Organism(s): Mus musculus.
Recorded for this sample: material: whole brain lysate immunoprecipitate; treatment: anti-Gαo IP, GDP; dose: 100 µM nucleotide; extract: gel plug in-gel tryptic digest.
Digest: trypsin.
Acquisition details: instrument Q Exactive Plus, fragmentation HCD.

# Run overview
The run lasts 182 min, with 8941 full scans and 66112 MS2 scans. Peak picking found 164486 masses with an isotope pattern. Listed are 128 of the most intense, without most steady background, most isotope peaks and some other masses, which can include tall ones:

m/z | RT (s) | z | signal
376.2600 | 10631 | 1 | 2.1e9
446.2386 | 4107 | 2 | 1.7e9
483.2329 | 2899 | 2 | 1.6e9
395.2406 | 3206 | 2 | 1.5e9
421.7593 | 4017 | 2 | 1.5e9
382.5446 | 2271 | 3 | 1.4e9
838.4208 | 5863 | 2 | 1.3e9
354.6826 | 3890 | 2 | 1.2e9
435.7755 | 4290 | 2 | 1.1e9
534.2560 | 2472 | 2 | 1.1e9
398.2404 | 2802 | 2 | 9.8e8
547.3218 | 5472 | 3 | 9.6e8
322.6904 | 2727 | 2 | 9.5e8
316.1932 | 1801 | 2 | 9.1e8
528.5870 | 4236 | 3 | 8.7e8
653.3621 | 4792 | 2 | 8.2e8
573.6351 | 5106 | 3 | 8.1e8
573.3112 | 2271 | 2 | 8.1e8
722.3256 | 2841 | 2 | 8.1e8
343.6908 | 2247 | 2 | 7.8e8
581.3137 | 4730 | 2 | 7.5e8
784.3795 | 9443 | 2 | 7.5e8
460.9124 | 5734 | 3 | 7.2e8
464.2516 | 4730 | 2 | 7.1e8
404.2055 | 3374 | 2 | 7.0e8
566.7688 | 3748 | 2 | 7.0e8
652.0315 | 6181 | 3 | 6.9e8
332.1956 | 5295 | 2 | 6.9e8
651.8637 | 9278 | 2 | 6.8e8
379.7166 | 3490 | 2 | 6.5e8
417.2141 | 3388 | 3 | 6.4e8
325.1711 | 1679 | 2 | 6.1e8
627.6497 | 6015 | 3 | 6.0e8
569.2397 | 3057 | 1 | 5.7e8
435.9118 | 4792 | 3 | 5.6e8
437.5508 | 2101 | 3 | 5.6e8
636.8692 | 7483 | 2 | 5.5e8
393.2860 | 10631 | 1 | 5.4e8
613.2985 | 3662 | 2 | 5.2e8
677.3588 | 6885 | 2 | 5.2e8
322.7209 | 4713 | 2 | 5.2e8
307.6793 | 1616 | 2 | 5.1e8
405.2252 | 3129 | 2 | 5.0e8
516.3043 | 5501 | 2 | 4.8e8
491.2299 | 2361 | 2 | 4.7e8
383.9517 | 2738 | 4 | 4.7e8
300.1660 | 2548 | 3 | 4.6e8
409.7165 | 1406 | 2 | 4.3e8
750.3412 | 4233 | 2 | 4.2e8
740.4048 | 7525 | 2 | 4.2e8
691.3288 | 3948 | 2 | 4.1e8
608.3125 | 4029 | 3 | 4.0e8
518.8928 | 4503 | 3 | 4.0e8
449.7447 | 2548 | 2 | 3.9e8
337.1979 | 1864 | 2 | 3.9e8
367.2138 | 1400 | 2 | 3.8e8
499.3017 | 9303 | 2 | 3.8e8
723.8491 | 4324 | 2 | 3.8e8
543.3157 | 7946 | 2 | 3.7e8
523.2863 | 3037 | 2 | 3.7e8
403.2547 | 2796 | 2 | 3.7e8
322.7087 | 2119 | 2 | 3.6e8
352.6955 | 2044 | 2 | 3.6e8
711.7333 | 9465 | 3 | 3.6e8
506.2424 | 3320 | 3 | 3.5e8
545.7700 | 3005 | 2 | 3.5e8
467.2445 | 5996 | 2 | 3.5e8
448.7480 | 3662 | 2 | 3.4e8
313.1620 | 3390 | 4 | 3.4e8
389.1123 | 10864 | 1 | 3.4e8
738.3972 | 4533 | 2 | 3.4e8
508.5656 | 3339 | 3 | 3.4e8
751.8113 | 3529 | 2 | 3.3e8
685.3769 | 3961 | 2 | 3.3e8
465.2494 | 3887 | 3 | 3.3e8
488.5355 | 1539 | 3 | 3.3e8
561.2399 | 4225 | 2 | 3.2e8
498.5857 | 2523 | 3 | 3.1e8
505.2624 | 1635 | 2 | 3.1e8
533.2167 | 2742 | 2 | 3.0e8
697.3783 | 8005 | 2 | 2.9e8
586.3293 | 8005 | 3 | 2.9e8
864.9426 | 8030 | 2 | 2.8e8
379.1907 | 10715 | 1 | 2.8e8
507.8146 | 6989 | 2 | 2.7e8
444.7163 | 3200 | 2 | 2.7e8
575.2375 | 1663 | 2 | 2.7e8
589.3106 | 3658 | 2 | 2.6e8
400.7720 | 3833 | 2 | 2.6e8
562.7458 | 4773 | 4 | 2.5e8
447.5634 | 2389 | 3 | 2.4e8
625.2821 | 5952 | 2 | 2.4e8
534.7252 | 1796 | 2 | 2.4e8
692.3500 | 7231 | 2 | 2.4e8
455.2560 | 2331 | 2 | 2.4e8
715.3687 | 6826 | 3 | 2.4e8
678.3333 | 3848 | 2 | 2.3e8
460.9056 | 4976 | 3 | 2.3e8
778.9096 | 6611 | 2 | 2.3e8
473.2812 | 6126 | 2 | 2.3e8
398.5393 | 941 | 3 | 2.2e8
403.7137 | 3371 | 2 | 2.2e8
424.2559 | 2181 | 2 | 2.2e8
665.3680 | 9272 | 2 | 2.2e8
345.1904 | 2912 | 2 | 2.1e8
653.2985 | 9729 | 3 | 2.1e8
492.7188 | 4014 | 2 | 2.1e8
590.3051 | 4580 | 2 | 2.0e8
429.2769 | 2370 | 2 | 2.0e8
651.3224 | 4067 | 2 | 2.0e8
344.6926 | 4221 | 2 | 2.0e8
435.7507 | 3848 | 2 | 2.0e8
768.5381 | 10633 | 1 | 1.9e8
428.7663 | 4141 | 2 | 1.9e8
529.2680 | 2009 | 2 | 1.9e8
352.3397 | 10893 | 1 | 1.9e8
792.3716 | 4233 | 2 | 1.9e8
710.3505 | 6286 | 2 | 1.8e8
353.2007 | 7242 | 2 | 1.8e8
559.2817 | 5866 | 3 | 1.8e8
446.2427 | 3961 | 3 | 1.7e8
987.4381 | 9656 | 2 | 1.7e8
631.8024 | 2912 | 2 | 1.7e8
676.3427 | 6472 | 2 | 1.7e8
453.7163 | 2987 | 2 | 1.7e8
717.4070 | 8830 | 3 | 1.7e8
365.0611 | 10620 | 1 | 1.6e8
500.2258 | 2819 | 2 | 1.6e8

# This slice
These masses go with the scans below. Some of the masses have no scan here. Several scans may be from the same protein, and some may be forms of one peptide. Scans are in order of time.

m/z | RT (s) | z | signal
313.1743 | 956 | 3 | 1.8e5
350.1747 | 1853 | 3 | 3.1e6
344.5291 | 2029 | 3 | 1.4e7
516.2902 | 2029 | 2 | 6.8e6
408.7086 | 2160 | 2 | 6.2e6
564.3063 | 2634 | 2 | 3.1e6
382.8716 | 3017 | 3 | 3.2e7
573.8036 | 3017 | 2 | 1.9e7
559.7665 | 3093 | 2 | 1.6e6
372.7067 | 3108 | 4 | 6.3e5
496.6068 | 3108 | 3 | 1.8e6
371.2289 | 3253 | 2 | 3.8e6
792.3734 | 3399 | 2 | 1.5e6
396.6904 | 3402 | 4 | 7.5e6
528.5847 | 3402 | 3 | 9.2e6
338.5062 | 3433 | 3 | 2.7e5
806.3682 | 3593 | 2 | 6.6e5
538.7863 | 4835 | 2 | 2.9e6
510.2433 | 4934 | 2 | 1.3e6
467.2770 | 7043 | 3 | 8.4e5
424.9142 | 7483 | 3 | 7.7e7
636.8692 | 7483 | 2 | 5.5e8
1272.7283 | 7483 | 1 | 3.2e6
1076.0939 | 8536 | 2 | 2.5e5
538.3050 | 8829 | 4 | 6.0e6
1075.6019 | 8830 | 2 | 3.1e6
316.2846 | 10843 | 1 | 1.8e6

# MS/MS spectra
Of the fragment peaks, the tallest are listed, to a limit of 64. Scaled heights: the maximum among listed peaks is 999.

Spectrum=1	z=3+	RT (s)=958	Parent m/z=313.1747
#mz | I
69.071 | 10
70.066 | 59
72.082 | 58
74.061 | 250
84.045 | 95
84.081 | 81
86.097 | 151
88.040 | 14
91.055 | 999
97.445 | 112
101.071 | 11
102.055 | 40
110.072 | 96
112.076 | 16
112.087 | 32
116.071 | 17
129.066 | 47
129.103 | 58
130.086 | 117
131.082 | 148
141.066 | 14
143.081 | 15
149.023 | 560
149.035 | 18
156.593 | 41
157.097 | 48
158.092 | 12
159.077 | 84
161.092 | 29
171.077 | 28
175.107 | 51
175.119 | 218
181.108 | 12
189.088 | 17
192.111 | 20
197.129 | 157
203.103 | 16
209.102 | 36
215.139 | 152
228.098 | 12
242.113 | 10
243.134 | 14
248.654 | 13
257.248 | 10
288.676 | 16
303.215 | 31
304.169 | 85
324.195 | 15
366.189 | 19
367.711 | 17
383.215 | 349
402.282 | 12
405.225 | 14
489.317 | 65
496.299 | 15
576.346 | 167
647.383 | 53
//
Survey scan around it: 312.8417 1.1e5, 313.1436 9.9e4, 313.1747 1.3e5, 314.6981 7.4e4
Rank 1: TTSASSVKR selected as M+1 (99%)
Marked peaks:
72.082 V immonium
74.061 a1
84.081 K-NH3 immonium
112.087 R-NH3 immonium
158.092 y1-NH3
175.107 a2
175.119 y1
203.103 b2
288.676 y5²⁺
303.215 y2
324.195 y6²⁺
367.711 y7²⁺
402.282 y3
489.317 y4
576.346 y5
647.383 y6

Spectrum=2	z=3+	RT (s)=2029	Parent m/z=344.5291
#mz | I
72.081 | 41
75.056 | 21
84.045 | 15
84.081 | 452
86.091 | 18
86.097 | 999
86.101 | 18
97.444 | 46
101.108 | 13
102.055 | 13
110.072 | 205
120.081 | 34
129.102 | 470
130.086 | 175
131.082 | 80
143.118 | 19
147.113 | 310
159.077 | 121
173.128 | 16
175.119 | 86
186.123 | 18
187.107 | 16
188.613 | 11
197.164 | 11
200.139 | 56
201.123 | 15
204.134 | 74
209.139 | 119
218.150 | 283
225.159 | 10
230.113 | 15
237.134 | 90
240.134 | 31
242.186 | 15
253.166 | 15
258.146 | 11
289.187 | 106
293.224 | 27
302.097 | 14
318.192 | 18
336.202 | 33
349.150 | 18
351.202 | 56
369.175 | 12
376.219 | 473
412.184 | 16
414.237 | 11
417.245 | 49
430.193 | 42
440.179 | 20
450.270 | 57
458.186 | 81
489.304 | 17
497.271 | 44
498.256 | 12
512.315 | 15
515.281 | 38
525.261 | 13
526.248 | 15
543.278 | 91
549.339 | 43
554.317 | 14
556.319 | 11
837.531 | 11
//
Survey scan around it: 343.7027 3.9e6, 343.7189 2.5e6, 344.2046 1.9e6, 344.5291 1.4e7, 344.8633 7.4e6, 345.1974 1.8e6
Rank 1: LKEDGISAAK (99%)
Marked peaks:
84.045 E-H2O immonium
84.081 K-NH3 immonium
86.097 L/I immonium
101.108 K immonium
102.055 E immonium
129.102 y1-H2O
130.086 y1-NH3
131.082 internal-SA-CO
147.113 y1
159.077 internal-SA
188.613 y4²⁺
200.139 y2-H2O
201.123 y2-NH3
218.150 y2
225.159 b2-NH3
230.113 internal-SAA
240.134 internal-KE-H2O
242.186 b2
258.146 internal-KE
289.187 y3
302.097 internal-EDG
376.219 y4
430.193 internal-KEDG
489.304 y5
515.281 a5
525.261 b5-H2O
526.248 b5-NH3
543.278 b5

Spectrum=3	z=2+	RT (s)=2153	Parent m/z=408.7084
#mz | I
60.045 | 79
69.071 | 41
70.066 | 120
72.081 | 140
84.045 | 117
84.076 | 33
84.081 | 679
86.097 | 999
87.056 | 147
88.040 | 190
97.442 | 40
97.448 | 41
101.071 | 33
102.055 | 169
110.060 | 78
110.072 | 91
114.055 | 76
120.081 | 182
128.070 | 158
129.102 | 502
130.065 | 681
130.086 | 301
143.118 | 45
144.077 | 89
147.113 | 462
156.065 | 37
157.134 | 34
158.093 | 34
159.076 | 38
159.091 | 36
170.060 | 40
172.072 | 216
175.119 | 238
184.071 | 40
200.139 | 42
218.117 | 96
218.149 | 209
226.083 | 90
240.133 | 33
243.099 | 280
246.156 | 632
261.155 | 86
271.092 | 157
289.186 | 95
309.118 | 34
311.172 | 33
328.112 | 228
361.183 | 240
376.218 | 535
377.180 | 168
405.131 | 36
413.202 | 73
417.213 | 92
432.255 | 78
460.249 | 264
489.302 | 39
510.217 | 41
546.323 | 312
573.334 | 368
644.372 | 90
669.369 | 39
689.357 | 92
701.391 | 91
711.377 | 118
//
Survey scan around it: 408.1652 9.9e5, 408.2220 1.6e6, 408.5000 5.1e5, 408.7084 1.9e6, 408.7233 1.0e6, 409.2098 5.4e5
Against scan 2, this peptide measures about 215.16 Da lighter. The peaks in common include scan 2's y1, y2, y3, y4 and y5. Moved by the same mass: scan 2's b5 to 328.112 (b3 here).
Rank 1: (+26.02)-EDGISAAK (90%)
Marked peaks:
60.045 S immonium
84.045 E-H2O immonium
84.081 K-NH3 immonium
86.097 L/I immonium
88.040 D immonium
102.055 E immonium
128.070 a1
129.102 y1-H2O
130.086 y1-NH3
147.113 y1
156.065 b1
200.139 y2-H2O
218.149 y2
243.099 a2
271.092 b2
289.186 y3
328.112 b3
376.218 y4
489.302 y5
510.217 b5-H2O
546.323 y6

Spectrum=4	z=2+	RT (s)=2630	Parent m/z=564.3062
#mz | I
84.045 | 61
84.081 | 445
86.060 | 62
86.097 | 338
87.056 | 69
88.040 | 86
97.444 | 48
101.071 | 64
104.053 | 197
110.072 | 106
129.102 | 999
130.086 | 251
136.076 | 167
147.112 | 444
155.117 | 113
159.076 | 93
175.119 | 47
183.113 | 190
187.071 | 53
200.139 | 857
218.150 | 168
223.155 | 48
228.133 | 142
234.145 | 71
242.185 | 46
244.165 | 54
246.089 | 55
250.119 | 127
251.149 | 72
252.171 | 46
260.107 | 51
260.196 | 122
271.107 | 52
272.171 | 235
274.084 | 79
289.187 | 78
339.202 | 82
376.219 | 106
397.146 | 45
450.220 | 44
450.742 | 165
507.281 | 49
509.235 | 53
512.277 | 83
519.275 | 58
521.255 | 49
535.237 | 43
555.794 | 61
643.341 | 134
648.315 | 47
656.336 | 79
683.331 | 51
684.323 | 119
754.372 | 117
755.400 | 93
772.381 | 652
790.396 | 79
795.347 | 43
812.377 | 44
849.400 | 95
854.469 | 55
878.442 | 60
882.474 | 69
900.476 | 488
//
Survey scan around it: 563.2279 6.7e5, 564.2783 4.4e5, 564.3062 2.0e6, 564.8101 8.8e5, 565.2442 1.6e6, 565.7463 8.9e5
Compared with scan 2, the neutral mass is about 96.03 Da heavier. Shared peaks include scan 2's y1, y2, y3 and y4.
Rank 1: NLKED(-18.01)GISAAK (80%)
Marked peaks:
84.045 E-H2O immonium
84.081 K-NH3 immonium
86.097 L/I immonium
87.056 a1
129.102 y1-H2O
130.086 y1-NH3
147.112 y1
159.076 internal-SA
200.139 a2
218.150 y2
228.133 b2
242.185 internal-LK
289.187 y3
339.202 b3-NH3
376.219 y4
450.742 y9²⁺
507.281 y10²⁺
555.794 parent-NH3²⁺
643.341 y7
754.372 y8-H2O
772.381 y8
882.474 y9-H2O
900.476 y9

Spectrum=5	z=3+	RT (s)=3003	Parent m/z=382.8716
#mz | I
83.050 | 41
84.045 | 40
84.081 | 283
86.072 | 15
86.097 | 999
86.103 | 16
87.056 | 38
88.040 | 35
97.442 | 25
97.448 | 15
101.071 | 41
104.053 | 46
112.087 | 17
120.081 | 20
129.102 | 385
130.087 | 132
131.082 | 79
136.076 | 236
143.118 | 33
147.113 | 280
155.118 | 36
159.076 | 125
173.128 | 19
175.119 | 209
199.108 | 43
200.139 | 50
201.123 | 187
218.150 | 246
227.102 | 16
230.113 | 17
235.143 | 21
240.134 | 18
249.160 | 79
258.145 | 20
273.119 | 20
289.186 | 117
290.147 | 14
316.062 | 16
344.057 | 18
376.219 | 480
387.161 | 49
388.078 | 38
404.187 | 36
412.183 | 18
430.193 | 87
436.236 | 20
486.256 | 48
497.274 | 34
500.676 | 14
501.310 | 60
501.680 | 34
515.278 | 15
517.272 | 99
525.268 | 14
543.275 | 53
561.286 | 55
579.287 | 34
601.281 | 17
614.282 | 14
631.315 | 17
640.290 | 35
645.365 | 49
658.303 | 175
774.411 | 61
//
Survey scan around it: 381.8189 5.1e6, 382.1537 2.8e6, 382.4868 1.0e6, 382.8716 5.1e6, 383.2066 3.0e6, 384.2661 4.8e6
Relative to scan 2, this peptide measures about 115.03 Da heavier. Shared peaks include that scan's y1, y2, y3 and y4. Shifted by that mass: scan 2's b5 to 658.303 (b6 here).
Rank 1: N(+0.98)LKEDGISAAK (98%)
Marked peaks:
84.045 E-H2O immonium
84.081 K-NH3 immonium
86.097 L/I immonium
88.040 a1
129.102 y1-H2O
130.087 y1-NH3
131.082 internal-SA-CO
147.113 y1
159.076 internal-SA
200.139 y2-H2O
201.123 a2
218.150 y2
230.113 internal-SAA
240.134 internal-KE-H2O
258.145 internal-KE
289.186 y3
376.219 y4
430.193 internal-KEDG
486.256 b4
601.281 b5
640.290 b6-H2O
658.303 b6

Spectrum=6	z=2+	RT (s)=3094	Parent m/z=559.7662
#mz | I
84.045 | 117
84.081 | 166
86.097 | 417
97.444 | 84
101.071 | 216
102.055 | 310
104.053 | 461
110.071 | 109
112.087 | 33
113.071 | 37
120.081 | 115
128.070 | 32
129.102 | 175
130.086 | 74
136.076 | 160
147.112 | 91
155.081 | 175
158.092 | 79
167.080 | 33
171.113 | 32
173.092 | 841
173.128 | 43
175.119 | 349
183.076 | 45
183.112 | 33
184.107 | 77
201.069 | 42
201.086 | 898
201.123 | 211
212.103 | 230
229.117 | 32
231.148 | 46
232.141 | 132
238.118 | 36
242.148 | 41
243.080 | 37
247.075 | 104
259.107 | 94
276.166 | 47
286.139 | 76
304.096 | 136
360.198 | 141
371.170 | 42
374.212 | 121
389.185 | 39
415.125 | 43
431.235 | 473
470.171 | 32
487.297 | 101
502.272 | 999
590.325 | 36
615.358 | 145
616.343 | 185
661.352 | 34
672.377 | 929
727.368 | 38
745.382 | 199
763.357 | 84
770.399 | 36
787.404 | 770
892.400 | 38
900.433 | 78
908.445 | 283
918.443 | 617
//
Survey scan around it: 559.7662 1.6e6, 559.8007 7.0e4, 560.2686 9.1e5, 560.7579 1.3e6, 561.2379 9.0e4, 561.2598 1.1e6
Rank 1: AEMN(+0.98)GLAAQGR (99%)
Marked peaks:
84.045 E-H2O immonium
86.097 L/I immonium
101.071 Q immonium
102.055 E immonium
104.053 M immonium
112.087 R-NH3 immonium
158.092 y1-NH3
171.113 internal-GL
173.092 a2
175.119 y1
183.076 b2-H2O
201.086 b2
232.141 y2
242.148 internal-GLA
247.075 internal-MN(+0.98)
286.139 internal-N(+0.98)GL
304.096 internal-MN(+0.98)G
360.198 y3
431.235 y4
502.272 y5
615.358 y6
672.377 y7
787.404 y8
918.443 y9

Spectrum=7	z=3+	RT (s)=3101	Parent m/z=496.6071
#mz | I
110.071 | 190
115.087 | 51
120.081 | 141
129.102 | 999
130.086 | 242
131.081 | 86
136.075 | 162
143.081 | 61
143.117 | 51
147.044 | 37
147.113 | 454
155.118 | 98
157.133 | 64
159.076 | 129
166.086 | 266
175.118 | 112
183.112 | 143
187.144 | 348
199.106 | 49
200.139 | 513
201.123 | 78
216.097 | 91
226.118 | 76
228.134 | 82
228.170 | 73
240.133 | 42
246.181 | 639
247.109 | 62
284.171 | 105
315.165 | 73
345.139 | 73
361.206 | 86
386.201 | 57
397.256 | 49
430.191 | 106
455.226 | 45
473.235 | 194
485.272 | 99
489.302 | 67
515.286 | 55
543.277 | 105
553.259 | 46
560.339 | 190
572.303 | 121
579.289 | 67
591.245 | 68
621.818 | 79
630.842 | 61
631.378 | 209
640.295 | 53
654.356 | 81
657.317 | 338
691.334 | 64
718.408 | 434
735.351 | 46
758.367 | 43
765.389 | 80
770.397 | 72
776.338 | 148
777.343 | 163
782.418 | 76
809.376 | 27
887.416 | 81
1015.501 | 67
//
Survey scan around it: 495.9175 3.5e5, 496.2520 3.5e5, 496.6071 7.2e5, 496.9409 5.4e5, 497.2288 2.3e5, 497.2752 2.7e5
Rank 1: NLKEDGISAAKDVK (99%)
Marked peaks:
129.102 y1-H2O
130.086 y1-NH3
147.113 y1
200.139 a2
228.134 b2
228.170 y2-H2O
246.181 y2
315.165 internal-AKD
361.206 y3
386.201 internal-AAKD
430.191 internal-KEDG
485.272 b4
489.302 y4
560.339 y5
621.818 b12²⁺
630.842 y12²⁺
631.378 y6
640.295 b6-NH3
657.317 b6
718.408 y7
770.397 b7

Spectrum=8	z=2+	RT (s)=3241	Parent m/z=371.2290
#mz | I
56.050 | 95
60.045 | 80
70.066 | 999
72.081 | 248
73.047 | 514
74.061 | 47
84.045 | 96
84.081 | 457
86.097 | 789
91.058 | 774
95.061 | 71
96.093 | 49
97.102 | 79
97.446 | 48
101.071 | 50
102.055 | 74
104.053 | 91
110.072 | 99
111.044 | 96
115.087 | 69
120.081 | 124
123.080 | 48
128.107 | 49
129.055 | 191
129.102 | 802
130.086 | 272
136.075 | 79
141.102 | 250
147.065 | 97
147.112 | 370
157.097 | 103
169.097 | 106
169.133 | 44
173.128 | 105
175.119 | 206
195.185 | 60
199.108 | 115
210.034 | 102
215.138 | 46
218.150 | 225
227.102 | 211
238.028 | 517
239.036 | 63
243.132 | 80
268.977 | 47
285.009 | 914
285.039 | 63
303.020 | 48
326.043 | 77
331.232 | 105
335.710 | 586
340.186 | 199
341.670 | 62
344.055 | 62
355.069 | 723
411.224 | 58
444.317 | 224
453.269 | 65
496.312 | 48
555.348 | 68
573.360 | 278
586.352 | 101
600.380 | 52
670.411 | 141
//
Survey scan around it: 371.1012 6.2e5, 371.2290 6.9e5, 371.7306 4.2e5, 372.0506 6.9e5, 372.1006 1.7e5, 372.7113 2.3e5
Rank 1: APELLAK (99%)
Marked peaks:
70.066 P immonium
84.045 E-H2O immonium
84.081 K-NH3 immonium
86.097 L/I immonium
102.055 E immonium
129.102 y1-H2O
130.086 y1-NH3
141.102 a2
147.112 y1
169.097 b2
218.150 y2
331.232 y3
335.710 y6²⁺
340.186 internal-PEL
411.224 b4
444.317 y4
453.269 internal-PELL
555.348 y5-H2O
573.360 y5
670.411 y6

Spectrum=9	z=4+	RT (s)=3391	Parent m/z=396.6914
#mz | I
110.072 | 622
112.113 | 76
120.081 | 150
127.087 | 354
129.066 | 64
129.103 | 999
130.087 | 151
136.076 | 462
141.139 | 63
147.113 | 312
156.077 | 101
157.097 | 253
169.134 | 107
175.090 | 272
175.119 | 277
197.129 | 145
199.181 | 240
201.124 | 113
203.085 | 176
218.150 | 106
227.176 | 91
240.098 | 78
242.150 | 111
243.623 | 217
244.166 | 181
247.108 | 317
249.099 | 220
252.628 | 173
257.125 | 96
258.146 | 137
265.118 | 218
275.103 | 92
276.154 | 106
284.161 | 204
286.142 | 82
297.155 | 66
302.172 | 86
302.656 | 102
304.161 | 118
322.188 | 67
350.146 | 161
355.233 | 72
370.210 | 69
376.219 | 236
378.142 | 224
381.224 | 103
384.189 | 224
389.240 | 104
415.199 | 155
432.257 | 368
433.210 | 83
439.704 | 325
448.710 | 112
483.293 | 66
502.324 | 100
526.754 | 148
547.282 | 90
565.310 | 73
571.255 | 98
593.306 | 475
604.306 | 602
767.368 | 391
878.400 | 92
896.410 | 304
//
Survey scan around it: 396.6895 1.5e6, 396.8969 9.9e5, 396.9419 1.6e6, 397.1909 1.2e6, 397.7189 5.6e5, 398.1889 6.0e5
Rank 1: AMDTLGVEYGDKER (99%)
Marked peaks:
136.076 Y immonium
175.090 a2
175.119 y1
203.085 b2
286.142 internal-GVE
302.656 y5²⁺
304.161 y2
384.189 y6²⁺
432.257 y3
439.704 y7-H2O²⁺
448.710 y7²⁺
526.754 y9²⁺
547.282 y4
571.255 b6-H2O
604.306 y5
767.368 y6
878.400 y7-H2O
896.410 y7

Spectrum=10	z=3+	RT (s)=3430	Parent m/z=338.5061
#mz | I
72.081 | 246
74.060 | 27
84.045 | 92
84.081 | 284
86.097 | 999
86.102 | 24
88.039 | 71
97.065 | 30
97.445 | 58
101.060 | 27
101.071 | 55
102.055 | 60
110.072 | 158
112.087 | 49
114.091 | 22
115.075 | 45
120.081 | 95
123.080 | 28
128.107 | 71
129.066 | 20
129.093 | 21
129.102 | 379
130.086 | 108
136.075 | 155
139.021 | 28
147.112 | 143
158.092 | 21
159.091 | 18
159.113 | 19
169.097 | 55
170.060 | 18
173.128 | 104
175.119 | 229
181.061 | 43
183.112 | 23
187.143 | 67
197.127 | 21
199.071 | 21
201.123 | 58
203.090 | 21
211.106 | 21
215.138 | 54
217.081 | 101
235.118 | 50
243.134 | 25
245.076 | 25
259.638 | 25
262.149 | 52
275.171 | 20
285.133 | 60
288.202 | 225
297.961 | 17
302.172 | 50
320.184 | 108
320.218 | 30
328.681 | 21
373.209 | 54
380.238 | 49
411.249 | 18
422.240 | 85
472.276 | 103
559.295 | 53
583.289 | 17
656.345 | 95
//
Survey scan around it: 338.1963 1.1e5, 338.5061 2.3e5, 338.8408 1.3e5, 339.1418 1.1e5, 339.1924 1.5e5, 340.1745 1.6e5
Rank 1: LDEPHFGAK (99%)
Marked peaks:
74.060 y1²⁺
84.045 E-H2O immonium
84.081 K-NH3 immonium
86.097 L/I immonium
88.039 D immonium
102.055 E immonium
110.072 H immonium
120.081 F immonium
129.102 y1-H2O
130.086 y1-NH3
147.112 y1
201.123 a2
211.106 b2-H2O
275.171 y3
328.681 y6²⁺
422.240 y4
559.295 y5
656.345 y6

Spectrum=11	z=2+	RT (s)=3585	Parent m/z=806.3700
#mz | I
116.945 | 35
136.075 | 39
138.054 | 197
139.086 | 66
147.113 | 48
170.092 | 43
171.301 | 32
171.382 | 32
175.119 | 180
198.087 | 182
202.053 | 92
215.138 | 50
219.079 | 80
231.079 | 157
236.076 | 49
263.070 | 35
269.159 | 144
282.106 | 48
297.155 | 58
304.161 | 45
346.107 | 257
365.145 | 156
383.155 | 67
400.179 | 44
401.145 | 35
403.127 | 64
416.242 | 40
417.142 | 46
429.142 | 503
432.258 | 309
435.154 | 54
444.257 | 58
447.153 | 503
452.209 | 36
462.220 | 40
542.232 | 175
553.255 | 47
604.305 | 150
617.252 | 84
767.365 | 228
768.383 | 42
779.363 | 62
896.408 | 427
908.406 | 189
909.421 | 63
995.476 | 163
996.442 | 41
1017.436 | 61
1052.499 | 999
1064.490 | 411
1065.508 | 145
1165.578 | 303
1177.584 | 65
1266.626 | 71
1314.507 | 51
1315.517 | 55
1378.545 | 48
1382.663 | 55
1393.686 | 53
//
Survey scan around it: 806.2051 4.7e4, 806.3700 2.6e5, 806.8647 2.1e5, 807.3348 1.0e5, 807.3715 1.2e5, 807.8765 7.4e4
Relative to scan 9, the neutral mass is about 27.99 Da heavier. The peaks in common include that scan's y1, y2, y3, y5, y6 and y7. Moved by the same mass: scan 9's b2 to 231.079.
Rank 1: (+27.99)-AMDTLGVEYGDKER (90%)
Marked peaks:
136.075 Y immonium
175.119 y1
215.138 internal-TL
231.079 b2
304.161 y2
346.107 b3
429.142 b4-H2O
432.258 y3
447.153 b4
542.232 b5-H2O
604.305 y5
617.252 b6
767.365 y6
896.408 y7
995.476 y8
1052.499 y9
1165.578 y10
1266.626 y11

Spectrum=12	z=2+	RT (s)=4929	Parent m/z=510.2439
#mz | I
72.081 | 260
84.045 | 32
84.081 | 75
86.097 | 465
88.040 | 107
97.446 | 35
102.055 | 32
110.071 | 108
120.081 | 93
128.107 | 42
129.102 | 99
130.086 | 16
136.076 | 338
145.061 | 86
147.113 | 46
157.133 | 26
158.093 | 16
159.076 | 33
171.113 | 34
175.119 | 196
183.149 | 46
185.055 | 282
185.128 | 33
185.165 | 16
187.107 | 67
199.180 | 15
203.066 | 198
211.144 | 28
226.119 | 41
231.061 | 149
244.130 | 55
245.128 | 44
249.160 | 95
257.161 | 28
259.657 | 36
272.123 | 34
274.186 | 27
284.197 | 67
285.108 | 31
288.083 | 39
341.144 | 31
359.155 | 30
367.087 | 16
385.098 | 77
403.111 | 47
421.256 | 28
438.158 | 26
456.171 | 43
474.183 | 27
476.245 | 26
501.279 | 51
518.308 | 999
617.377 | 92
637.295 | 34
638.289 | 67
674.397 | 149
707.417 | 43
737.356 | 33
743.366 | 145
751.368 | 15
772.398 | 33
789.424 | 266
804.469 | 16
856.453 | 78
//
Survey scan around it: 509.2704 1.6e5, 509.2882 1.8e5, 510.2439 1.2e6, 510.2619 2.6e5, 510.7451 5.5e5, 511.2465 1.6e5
Rank 1: DDN(+0.98)GVPFVR (99%)
Marked peaks:
72.081 V immonium
88.040 a1
120.081 F immonium
158.093 y1-NH3
175.119 y1
203.066 a2
231.061 b2
245.128 internal-PF
257.161 y2-NH3
259.657 y4²⁺
272.123 internal-N(+0.98)GV
274.186 y2
288.083 internal-DN(+0.98)G
385.098 b4-H2O
403.111 b4
421.256 y3
501.279 y4-NH3
518.308 y4
617.377 y5
674.397 y6
772.398 y7-NH3
789.424 y7

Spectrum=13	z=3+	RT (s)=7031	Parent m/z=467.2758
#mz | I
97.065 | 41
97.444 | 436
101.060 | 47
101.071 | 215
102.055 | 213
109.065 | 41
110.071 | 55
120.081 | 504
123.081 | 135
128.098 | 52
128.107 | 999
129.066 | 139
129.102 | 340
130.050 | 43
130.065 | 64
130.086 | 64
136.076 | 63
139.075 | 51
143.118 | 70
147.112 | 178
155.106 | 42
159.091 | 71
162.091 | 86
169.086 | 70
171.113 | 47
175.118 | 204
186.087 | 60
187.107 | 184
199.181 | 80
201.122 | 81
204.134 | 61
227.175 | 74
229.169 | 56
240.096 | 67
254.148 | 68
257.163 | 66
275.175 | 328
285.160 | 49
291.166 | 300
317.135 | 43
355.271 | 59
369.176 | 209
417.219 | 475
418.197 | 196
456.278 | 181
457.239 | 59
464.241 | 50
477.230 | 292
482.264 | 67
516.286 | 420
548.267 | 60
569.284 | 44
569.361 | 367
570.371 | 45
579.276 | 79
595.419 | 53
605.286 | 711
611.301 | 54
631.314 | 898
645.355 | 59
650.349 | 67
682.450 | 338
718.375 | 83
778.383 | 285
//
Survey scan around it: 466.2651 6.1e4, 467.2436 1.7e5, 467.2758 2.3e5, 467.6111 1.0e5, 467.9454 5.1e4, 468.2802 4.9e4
Rank 1: DVKLLLLGAGESGK (99%)
Marked peaks:
102.055 E immonium
129.102 y1-H2O
130.086 y1-NH3
147.112 y1
186.087 internal-GAG
187.107 a2
204.134 y2
291.166 y3
355.271 internal-KLL
456.278 b4
477.230 y5
548.267 y6
569.361 b5
605.286 y7
682.450 b6
718.375 y8

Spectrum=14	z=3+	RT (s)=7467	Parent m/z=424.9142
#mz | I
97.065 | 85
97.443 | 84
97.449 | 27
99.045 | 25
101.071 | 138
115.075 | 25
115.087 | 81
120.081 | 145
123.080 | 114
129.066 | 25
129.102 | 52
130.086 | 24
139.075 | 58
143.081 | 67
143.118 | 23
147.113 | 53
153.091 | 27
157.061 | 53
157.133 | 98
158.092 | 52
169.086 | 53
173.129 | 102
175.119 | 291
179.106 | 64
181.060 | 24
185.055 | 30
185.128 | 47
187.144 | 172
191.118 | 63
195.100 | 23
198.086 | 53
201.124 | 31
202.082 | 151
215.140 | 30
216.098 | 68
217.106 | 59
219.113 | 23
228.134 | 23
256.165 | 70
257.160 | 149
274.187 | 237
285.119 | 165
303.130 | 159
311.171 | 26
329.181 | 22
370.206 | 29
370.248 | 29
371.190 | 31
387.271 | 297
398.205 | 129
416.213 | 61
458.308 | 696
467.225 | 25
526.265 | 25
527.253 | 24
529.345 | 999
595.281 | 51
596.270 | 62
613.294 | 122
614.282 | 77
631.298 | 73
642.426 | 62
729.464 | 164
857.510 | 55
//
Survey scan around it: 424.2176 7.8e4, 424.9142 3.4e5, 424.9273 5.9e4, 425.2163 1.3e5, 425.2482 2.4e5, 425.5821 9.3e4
Rank 1: SNTIQSLAAIVR (99%)
Marked peaks:
101.071 Q immonium
115.087 internal-AA-CO
143.081 internal-AA
157.133 internal-LA-CO
158.092 y1-NH3
173.129 internal-SL-CO
175.119 y1
185.055 b2-NH3
185.128 internal-LA
187.144 internal-TI-CO
198.086 internal-NT-H2O
201.124 internal-SL
202.082 b2
215.140 internal-TI
216.098 internal-NT
256.165 internal-LAA
257.160 y2-NH3
274.187 y2
285.119 b3-H2O
303.130 b3
311.171 internal-NTI-H2O
329.181 internal-NTI
370.248 y3-NH3
387.271 y3
398.205 b4-H2O
416.213 b4
458.308 y4
526.265 b5-H2O
529.345 y5
613.294 b6-H2O
614.282 b6-NH3
631.298 b6
642.426 y6
729.464 y7

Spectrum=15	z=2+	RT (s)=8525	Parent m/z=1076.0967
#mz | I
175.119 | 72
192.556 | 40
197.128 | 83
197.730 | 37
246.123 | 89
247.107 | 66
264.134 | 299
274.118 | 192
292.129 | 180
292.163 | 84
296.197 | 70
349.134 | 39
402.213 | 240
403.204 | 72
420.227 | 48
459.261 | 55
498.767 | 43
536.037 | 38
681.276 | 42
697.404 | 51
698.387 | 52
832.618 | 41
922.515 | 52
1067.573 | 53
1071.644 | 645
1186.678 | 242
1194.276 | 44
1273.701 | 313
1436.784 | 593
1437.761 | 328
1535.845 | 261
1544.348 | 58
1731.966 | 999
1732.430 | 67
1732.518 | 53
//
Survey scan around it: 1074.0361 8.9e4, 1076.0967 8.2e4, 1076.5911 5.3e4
Rank 1: QYKPVVYSN(+0.98)TIQSLAAIVR (85%)
Marked peaks:
175.119 y1
197.128 internal-PV
264.134 a2
274.118 b2-H2O
292.129 b2
292.163 internal-YK
296.197 internal-PVV
402.213 b3-H2O
403.204 b3-NH3
420.227 b3
459.261 internal-PVVY
697.404 b6-H2O
698.387 b6-NH3
1067.573 parent-NH3²⁺
1071.644 y10
1186.678 y11
1273.701 y12
1436.784 y13
1535.845 y14
1731.966 y16

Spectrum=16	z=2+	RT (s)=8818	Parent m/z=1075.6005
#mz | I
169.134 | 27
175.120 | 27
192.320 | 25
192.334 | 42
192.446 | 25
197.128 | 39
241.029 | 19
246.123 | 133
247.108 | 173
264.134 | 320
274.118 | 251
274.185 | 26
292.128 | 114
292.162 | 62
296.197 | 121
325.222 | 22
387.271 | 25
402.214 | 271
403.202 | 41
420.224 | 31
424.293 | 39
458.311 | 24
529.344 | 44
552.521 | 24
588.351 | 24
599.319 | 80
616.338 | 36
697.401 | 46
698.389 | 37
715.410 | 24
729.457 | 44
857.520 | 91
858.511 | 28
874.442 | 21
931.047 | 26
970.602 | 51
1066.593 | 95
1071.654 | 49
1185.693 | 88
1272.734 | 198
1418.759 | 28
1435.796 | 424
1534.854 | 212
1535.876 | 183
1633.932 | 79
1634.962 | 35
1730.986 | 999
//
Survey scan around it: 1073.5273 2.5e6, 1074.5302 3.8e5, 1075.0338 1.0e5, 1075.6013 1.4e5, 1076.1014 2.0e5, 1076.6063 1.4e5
Compared with scan 15, the neutral mass is about 0.99 Da lighter. Recurring here: scan 15's b2, b3, y1 and y10. Moved by the same mass: scan 15's y11 to 1185.693, y12 to 1272.734, y13 to 1435.796, y14 to 1534.854, y16 to 1730.986.
Rank 1: QYKPVVYSNTIQSLAAIVR (99%)
Marked peaks:
169.134 internal-PV-CO
175.120 y1
197.128 internal-PV
264.134 a2
274.118 b2-H2O
274.185 y2
292.128 b2
296.197 internal-PVV
325.222 internal-KPV
387.271 y3
402.214 b3-H2O
403.202 b3-NH3
420.224 b3
424.293 internal-KPVV
458.311 y4
529.344 y5
588.351 a5
599.319 b5-NH3
616.338 b5
697.401 b6-H2O
698.389 b6-NH3
715.410 b6
729.457 y7
857.520 y8
970.602 y9
1066.593 parent-H2O²⁺
1071.654 y10
1185.693 y11
1272.734 y12
1418.759 y13-NH3
1435.796 y13
1534.854 y14
1633.932 y15
1730.986 y16

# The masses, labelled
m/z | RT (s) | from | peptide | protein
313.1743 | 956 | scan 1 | TTSASSVKR selected as M+1 | Map4
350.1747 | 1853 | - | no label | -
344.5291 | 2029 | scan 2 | LKEDGISAAK | Gnao1
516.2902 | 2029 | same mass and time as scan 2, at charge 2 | LKEDGISAAK | Gnao1
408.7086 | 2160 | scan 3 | (+26.02)-EDGISAAK | Gnao1
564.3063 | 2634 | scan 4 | NLKED(-18.01)GISAAK (uncertain) | Gnao1, if the peptide is right
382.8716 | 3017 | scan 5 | N(+0.98)LKEDGISAAK | Gnao1
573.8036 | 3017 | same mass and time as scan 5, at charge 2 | N(+0.98)LKEDGISAAK | Gnao1
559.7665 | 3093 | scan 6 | AEMN(+0.98)GLAAQGR | Aldoc
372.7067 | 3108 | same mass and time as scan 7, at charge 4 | NLKEDGISAAKDVK | Gnao1
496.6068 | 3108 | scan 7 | NLKEDGISAAKDVK | Gnao1
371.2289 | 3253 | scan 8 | APELLAK | Cul2
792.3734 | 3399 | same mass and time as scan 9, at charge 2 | AMDTLGVEYGDKER | Gnao1
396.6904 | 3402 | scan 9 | AMDTLGVEYGDKER | Gnao1
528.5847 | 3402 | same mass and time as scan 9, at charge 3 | AMDTLGVEYGDKER | Gnao1
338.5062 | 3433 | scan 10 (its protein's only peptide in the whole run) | LDEPHFGAK | Ppm1l (rests on one peptide)
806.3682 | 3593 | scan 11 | (+27.99)-AMDTLGVEYGDKER | Gnao1
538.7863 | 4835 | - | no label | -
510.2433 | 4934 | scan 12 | DDN(+0.98)GVPFVR | Aldoc
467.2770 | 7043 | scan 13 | DVKLLLLGAGESGK | Gnao1
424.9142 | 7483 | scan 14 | SNTIQSLAAIVR | Gnao1
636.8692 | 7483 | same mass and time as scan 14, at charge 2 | SNTIQSLAAIVR | Gnao1
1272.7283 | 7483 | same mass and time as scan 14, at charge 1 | SNTIQSLAAIVR | Gnao1
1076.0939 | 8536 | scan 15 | QYKPVVYSN(+0.98)TIQSLAAIVR | Gnao1
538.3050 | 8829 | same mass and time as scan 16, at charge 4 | QYKPVVYSNTIQSLAAIVR | Gnao1
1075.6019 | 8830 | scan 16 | QYKPVVYSNTIQSLAAIVR | Gnao1
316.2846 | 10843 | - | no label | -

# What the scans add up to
- Scans 2, 3, 5, 7, 9, 11, 13, 14, 15 and 16: 8 peptides of Guanine nucleotide-binding protein G(o) subunit alpha (Gnao1, P18872). These scans cover residues 22-46 and 68-100 of its 354 residues. Scan 4 may belong here too.
- Scans 6 and 12: 2 peptides of Fructose-bisphosphate aldolase C (Aldoc, P05063). These scans cover residues 88-96 and 332-342 of its 363 residues.